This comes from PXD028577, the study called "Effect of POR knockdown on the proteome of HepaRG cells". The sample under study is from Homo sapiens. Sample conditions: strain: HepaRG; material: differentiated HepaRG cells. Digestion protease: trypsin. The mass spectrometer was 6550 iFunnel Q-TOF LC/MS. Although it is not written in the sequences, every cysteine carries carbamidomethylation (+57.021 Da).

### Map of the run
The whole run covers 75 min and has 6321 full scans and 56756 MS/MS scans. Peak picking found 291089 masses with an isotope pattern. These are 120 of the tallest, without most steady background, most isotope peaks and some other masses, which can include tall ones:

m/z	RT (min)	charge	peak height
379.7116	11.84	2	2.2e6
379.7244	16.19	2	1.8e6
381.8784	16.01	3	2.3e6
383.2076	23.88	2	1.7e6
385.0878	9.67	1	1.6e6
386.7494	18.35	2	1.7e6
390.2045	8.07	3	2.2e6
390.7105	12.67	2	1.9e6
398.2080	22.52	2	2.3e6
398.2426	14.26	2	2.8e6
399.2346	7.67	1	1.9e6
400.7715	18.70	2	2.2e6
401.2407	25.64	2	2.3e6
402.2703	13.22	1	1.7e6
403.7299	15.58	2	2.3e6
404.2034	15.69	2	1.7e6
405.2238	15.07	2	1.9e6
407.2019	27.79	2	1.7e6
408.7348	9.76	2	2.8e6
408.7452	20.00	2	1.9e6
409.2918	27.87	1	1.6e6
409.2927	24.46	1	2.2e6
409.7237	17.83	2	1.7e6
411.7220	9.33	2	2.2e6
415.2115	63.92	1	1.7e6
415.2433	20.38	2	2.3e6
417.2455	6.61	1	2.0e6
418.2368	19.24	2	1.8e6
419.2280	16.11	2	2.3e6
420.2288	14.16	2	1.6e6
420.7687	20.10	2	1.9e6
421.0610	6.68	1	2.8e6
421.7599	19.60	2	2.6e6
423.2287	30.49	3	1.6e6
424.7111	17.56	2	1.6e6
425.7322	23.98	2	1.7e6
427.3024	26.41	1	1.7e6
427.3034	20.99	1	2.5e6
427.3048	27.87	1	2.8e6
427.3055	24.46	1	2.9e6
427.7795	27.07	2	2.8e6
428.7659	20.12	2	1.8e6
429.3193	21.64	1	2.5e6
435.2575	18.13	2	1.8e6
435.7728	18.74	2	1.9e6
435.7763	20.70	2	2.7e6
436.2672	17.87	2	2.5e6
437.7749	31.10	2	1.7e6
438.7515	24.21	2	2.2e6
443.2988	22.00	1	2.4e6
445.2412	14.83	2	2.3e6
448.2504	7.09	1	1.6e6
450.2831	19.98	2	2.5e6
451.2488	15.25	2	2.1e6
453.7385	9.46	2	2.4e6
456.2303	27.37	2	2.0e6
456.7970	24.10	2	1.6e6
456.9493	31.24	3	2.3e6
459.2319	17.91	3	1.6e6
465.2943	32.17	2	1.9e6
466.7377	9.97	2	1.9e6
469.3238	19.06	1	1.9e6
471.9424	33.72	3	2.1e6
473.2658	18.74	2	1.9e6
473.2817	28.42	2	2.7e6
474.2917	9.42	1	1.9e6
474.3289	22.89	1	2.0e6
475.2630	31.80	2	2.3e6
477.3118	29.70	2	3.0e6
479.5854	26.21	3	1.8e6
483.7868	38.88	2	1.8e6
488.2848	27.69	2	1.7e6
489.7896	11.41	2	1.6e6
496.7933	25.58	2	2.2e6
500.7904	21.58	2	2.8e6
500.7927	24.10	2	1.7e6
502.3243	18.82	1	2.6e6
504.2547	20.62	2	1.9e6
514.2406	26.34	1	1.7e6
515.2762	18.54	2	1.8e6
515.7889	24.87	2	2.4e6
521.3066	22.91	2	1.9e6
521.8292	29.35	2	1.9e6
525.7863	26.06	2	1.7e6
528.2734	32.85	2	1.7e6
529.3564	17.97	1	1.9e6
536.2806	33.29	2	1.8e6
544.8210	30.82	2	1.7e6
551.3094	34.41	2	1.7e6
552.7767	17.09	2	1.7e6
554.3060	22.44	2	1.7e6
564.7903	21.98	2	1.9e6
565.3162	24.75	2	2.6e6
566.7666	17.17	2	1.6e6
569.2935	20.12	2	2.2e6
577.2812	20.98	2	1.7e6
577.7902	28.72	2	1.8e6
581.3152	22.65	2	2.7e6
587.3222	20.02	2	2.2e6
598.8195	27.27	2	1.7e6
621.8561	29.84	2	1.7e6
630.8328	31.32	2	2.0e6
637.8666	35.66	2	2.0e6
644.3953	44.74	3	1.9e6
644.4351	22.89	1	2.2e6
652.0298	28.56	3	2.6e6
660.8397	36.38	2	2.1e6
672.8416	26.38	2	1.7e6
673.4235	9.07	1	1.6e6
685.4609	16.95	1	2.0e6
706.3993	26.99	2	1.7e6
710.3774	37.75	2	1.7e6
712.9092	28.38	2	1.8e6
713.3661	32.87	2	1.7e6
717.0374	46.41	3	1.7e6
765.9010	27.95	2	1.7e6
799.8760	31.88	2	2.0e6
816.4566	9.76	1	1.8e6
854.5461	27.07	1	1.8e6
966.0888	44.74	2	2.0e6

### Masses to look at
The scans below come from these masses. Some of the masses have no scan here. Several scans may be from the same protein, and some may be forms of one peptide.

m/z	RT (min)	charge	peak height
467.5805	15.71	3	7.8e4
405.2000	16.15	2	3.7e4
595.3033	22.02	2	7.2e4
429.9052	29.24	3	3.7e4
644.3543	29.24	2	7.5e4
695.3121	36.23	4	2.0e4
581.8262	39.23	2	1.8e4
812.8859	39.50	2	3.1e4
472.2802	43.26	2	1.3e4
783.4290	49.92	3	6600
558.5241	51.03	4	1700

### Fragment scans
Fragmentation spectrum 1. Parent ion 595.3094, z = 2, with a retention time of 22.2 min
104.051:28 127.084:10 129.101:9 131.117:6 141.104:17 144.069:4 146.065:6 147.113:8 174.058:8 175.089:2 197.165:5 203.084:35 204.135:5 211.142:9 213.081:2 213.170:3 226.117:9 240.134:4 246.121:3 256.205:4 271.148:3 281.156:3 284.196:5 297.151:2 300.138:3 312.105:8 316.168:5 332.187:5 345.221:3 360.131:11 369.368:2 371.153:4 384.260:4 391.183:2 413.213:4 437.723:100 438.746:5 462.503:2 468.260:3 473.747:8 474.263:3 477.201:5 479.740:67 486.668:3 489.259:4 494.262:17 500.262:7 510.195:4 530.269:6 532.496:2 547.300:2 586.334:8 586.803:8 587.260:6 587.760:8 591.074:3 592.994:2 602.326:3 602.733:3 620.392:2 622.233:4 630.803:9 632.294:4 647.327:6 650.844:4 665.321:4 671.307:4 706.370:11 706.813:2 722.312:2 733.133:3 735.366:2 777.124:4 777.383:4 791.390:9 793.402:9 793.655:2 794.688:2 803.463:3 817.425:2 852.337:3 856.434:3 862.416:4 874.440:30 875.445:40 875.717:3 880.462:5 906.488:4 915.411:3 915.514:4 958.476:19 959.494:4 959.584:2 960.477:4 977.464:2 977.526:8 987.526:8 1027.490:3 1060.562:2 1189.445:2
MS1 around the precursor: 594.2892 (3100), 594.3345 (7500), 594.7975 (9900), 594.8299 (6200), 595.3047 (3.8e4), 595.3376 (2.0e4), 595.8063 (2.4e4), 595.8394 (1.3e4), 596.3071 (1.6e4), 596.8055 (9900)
Interpreted peaks: 437.723: y8++, 203.084: b2, 874.440: y8, 104.051: imm M, 494.262: y9++, 129.101: y1-H2O, 586.803: p-NH3++, 147.113: y1, 987.526: y9, 316.168: b3, 332.187: y3, 204.135: y2, 777.383: y7, 856.434: y8-H2O, 175.089: a2
Potential peptides:
1. AMLPPNSFQGK: 90%
From: 2,4-dienoyl-CoA reductase [(3E)-enoyl-CoA-producing], mitochondrial (DECR1, Q16698)

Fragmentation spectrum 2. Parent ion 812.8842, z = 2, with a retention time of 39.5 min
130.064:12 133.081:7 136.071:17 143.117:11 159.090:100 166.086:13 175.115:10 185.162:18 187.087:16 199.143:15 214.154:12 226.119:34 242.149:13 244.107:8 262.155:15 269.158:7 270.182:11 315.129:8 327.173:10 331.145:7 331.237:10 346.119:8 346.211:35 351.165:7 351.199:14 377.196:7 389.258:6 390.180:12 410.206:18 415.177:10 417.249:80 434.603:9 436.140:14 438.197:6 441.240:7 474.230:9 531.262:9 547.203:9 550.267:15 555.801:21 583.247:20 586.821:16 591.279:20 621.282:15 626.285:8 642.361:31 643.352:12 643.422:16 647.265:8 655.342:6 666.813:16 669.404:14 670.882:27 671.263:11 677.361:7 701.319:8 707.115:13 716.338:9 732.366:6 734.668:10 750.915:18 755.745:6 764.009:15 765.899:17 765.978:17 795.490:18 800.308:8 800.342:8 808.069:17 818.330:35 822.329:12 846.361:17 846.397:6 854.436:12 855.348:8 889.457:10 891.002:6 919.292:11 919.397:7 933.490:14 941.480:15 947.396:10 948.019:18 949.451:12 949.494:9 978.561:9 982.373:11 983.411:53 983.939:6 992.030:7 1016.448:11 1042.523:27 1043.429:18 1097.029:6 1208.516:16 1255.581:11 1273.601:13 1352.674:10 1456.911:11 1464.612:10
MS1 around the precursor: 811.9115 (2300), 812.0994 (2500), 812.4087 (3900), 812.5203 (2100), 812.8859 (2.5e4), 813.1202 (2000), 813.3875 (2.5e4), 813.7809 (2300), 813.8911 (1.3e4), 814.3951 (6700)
Interpreted peaks: 159.090: imm W, 417.249: b4, 983.411: y9, 346.211: b3, 642.361: b6, 1042.523: b10, 583.247: y5, 1208.516: y11, 199.143: b2, 941.480: b9, 166.086: y1, 1273.601: b13, 854.436: b8, 1255.581: b13-H2O, 438.197: internal PQPD
Potential peptides:
1. VVFAPQPDSTSSGWF: 99%
From: Microsomal triglyceride transfer protein large subunit (MTTP, P55157)

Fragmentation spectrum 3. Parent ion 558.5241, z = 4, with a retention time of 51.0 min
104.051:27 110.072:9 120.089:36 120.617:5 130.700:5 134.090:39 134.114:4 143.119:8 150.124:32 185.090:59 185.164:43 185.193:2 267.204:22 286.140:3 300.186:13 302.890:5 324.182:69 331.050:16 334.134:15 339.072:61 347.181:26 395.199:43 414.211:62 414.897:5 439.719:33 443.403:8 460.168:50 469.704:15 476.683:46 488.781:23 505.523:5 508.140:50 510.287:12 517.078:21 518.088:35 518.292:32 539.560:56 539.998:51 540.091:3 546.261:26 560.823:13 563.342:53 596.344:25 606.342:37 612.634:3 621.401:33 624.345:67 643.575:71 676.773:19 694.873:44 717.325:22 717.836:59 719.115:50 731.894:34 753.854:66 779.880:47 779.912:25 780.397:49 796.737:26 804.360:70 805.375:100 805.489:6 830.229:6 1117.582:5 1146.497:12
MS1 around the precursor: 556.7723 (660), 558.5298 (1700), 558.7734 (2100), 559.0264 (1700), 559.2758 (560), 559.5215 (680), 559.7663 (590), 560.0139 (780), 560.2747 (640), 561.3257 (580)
Interpreted peaks: no assignments
Potential peptides: no peptide assigned

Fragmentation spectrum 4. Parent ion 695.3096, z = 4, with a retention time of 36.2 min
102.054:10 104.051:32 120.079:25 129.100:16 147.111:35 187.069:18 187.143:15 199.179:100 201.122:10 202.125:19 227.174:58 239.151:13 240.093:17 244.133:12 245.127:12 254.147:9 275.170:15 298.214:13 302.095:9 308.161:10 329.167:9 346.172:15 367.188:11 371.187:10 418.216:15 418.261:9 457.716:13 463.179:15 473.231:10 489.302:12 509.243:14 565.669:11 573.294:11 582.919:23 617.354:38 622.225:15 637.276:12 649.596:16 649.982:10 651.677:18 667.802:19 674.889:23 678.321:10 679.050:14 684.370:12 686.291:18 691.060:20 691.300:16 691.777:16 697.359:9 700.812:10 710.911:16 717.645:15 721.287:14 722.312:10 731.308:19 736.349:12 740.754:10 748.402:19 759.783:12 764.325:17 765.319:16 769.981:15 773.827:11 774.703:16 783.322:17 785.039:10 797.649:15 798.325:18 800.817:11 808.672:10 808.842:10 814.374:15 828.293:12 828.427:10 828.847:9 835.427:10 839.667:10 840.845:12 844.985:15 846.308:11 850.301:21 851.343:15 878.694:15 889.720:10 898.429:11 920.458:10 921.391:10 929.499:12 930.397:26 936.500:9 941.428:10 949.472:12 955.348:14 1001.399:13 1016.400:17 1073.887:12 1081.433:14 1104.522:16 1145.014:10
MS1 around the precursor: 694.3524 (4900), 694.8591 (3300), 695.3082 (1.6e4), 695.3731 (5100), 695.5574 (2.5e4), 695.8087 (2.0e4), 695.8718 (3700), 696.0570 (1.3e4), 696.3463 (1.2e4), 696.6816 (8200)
Interpreted peaks: 199.179: a2, 227.174: b2, 617.354: y5, 147.111: y1, 104.051: imm M, 930.397: y17++, 120.079: imm F, 691.060: p-NH3++++, 748.402: y6, 667.802: y12-NH3++, 1016.400: b9-NH3, 129.100: y1-H2O, 275.170: y2, 418.216: y7++, 489.302: y4, 949.472: y8, 835.427: y7, 102.054: imm E, 921.391: y17-H2O++, 302.095: internal EDG
Potential peptides:
1. LLEDGEDFNLGDALDSSNSMQTIQK with a potassium ion in place of a proton (+37.956 Da) (unlocalised): 40%
2. something unlisted: 60%
From: Keratin, type I cytoskeletal 18 (KRT18, P05783) (or a close relative), if the peptide is right

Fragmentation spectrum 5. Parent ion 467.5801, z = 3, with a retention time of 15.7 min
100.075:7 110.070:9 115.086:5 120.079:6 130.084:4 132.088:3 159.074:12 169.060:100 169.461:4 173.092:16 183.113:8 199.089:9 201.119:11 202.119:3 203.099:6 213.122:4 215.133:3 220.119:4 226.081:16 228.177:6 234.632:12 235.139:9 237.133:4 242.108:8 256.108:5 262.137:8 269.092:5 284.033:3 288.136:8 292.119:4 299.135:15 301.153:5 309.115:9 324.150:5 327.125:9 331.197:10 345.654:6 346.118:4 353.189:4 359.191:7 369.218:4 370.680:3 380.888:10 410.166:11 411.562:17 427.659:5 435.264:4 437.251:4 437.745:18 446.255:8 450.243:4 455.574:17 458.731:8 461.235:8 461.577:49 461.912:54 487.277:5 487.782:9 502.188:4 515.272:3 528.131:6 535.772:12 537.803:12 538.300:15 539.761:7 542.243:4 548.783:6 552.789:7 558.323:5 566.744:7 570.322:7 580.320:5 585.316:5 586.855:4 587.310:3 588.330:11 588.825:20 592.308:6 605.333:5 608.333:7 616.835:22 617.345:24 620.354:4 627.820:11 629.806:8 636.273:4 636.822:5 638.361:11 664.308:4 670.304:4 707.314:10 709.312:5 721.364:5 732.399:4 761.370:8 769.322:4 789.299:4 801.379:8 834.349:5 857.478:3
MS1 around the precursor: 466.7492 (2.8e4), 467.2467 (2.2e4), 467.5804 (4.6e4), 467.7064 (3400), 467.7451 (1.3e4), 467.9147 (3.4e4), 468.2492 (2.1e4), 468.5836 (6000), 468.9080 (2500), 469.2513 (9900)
Interpreted peaks: 169.060: b2, 461.912: p-H2O+++ M+1, 461.577: p-H2O+++, 616.835: y11++, 411.562: y11+++, 538.300: b6, 588.330: y5, 627.820: b12++, 552.789: y10++, 608.333: y11-NH3++, 570.322: y5-H2O, 359.191: y6-H2O++, 636.822: y12-NH3++, 130.084: y1-NH3
Potential peptides:
1. (-17.03)-QGKAGLQM(+15.99)KSPEK: 80%
2. something unlisted: 20%
From: Pygopus homolog 2 (PYGO2, Q9BRQ0), if the peptide is right

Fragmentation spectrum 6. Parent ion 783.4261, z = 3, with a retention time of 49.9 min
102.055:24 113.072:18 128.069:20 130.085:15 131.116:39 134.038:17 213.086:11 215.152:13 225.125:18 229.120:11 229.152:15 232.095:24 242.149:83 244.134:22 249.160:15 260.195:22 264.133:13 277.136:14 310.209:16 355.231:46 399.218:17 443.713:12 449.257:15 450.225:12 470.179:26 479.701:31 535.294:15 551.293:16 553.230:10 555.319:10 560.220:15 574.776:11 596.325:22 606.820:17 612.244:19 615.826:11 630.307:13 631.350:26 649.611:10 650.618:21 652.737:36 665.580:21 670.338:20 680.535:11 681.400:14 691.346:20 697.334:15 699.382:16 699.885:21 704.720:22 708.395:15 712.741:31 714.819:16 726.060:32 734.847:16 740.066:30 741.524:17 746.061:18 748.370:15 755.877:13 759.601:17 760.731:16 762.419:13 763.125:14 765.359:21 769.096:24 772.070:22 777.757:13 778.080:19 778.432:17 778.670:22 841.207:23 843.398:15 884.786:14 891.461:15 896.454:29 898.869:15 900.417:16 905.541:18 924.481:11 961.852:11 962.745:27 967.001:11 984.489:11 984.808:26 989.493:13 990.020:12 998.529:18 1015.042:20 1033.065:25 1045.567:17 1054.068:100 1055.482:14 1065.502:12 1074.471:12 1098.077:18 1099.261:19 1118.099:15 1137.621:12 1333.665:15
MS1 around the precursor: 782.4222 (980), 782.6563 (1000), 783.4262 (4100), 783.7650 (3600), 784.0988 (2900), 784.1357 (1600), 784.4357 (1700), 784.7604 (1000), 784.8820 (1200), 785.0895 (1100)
Interpreted peaks: 1054.068: y17++, 242.149: b2, 355.231: b3, 102.055: imm E, 596.325: y4, 699.885: b12++ M+1, 225.125: b2-NH3, 1045.567: y17-NH3++, 699.382: b12++, 449.257: y3, 697.334: b6-NH3, 1118.099: y18++, 130.085: y1-NH3, 777.757: p-NH3+++, 924.481: y15-NH3++
Potential peptides:
1. LQLETEIEALKEELLFMK(+43.01)K: 20%
2. LQLETEIEALKEELLFMKK(+43.01): 10%
3. something unlisted: 70%
The site of the modification is ambiguous.
From: Keratin, type I cytoskeletal 18 (KRT18, P05783) (or a close relative), if the peptide is right

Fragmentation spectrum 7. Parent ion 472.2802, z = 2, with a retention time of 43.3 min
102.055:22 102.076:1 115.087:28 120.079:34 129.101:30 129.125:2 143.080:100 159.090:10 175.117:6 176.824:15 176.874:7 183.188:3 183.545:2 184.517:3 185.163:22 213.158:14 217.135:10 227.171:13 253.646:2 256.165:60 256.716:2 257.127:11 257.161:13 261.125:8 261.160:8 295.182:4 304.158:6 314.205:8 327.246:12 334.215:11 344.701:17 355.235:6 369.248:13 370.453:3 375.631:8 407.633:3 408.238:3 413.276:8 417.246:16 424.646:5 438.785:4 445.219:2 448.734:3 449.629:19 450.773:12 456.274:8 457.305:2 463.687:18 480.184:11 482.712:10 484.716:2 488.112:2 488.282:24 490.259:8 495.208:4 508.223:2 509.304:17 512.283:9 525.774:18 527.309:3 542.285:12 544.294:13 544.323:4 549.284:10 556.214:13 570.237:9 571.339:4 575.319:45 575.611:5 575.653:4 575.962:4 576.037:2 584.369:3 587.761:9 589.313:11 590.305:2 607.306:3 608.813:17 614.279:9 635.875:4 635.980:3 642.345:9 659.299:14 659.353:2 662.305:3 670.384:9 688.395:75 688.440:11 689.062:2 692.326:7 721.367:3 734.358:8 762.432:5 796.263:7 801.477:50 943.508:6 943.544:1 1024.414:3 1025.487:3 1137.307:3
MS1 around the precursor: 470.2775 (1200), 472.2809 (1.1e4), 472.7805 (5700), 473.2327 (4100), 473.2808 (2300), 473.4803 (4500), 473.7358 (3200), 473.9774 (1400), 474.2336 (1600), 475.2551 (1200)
Interpreted peaks: no assignments
Potential peptides: not identified

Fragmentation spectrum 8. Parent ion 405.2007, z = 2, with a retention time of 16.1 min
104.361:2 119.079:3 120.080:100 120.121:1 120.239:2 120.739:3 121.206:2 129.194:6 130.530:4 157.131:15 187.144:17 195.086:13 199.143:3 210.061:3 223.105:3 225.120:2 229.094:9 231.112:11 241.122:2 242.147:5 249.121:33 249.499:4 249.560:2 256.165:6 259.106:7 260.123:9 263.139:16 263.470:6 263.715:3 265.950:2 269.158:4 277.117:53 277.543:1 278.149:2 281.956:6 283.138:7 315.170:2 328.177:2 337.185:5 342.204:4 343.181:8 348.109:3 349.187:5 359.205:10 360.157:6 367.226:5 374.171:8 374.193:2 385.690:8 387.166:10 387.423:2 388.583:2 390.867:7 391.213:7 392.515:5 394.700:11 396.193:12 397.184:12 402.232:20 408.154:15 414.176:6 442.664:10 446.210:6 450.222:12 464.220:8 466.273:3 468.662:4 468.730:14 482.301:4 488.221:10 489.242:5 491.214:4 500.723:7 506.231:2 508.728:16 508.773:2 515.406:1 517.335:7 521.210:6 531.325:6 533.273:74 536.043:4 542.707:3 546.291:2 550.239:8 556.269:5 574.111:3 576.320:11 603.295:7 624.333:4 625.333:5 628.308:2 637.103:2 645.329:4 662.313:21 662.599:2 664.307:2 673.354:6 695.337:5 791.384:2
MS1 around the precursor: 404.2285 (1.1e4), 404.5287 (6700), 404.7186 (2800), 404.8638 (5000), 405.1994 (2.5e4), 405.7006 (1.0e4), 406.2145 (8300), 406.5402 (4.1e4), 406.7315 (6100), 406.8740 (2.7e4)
Interpreted peaks: 120.080: imm F, 533.273: y5, 277.117: b2, 249.121: a2, 662.313: y6, 402.232: y4, 408.154: b3, 396.193: p-H2O++, 387.166: internal MPAS, 259.106: b2-H2O
Potential peptides:
1. FEMPASK: 40%
2. something unlisted: 60%
From: Microsomal triglyceride transfer protein large subunit (MTTP, P55157), if the peptide is right

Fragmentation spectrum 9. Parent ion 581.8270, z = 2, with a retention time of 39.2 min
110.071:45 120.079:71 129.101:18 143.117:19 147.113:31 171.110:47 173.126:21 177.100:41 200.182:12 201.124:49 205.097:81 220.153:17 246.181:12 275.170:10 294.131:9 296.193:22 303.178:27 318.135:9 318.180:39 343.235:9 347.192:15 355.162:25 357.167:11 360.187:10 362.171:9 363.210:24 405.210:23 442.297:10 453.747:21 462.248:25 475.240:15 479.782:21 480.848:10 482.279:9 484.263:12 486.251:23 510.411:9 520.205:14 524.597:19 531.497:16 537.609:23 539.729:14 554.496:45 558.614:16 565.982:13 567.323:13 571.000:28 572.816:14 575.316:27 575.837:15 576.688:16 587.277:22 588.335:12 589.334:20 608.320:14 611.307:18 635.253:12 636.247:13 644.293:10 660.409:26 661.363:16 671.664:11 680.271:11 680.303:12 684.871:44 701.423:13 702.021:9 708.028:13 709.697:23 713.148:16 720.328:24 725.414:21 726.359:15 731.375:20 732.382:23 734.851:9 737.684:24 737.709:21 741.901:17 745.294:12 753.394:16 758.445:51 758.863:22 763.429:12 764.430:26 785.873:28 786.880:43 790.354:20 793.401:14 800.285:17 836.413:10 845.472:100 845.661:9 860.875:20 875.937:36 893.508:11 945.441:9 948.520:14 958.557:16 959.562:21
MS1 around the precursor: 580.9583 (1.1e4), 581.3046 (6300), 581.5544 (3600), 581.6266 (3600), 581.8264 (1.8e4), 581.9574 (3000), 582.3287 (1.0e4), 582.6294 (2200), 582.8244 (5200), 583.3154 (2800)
Interpreted peaks: 845.472: y8, 205.097: b2, 120.079: imm F, 758.445: y7, 177.100: a2, 318.180: b3, 147.113: y1, 575.316: b6, 405.210: b4, 479.782: y9++, 129.101: y1-H2O, 958.557: y9, 572.816: p-H2O++, 701.423: y6, 246.181: y2, 588.335: y5
Potential peptides:
1. GFLSGLLDNVK: 99%
From: Mitochondrial import inner membrane translocase subunit TIM44 (TIMM44, O43615)

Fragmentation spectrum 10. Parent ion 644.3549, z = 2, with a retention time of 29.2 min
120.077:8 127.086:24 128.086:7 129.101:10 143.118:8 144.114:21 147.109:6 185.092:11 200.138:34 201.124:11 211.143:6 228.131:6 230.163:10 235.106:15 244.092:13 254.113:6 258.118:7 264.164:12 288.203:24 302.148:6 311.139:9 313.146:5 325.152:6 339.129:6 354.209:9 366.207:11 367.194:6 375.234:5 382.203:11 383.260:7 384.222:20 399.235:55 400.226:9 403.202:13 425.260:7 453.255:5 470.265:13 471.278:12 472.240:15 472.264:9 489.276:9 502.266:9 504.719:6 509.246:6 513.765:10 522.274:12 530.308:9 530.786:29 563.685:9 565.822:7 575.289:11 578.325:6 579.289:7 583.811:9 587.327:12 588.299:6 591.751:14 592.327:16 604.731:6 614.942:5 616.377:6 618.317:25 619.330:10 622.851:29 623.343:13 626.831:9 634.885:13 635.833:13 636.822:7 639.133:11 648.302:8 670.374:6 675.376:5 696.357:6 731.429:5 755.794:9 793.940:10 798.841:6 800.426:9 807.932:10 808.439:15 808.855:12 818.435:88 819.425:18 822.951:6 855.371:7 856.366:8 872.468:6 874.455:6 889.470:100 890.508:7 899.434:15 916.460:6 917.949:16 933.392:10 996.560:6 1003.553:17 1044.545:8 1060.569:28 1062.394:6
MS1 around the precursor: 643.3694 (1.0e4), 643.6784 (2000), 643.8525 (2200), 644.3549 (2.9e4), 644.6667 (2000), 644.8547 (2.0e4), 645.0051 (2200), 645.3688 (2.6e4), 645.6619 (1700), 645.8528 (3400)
Interpreted peaks: 889.470: y8, 818.435: y7, 399.235: b3, 200.138: a2, 530.786: y9++, 1060.569: y9, 618.317: y5, 288.203: y2, 470.265: b4, 635.833: p-NH3++, 522.274: y9-NH3++, 587.327: y10++, 382.203: b3-NH3, 366.207: y6++, 400.226: b7++, 489.276: y4, 800.426: y7-H2O, 578.325: y10-H2O++, 228.131: b2, 375.234: y3
Potential peptides:
1. NLK(+43.01)ASLENSLR: 85%
2. something unlisted: 15%
From: Keratin, type I cytoskeletal 18 (KRT18, P05783) (or a close relative)

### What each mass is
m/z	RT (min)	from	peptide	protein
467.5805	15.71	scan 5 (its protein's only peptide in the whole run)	(-17.03)-QGKAGLQM(+15.99)KSPEK (uncertain)	PYGO2, if the peptide is right (rests on one peptide)
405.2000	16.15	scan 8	FEMPASK (only a guess)	MTTP, if the peptide is right
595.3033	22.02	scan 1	AMLPPNSFQGK	DECR1
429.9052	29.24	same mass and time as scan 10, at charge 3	NLK(+43.01)ASLENSLR	KRT18 (or a close relative)
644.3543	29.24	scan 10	NLK(+43.01)ASLENSLR	KRT18 (or a close relative)
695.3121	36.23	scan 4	LLEDGEDFNLGDALDSSNSMQTIQK and a potassium ion in place of a proton (+37.956 Da), position not fixed by the fragments (only a guess)	KRT18 (or a close relative), if the peptide is right
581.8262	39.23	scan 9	GFLSGLLDNVK	TIMM44
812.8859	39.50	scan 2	VVFAPQPDSTSSGWF	MTTP
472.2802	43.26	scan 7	no label	-
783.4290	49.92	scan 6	LQLETEIEALKEELLFMK(+43.01)K (only a guess)	KRT18 (or a close relative), if the peptide is right
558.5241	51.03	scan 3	no label	-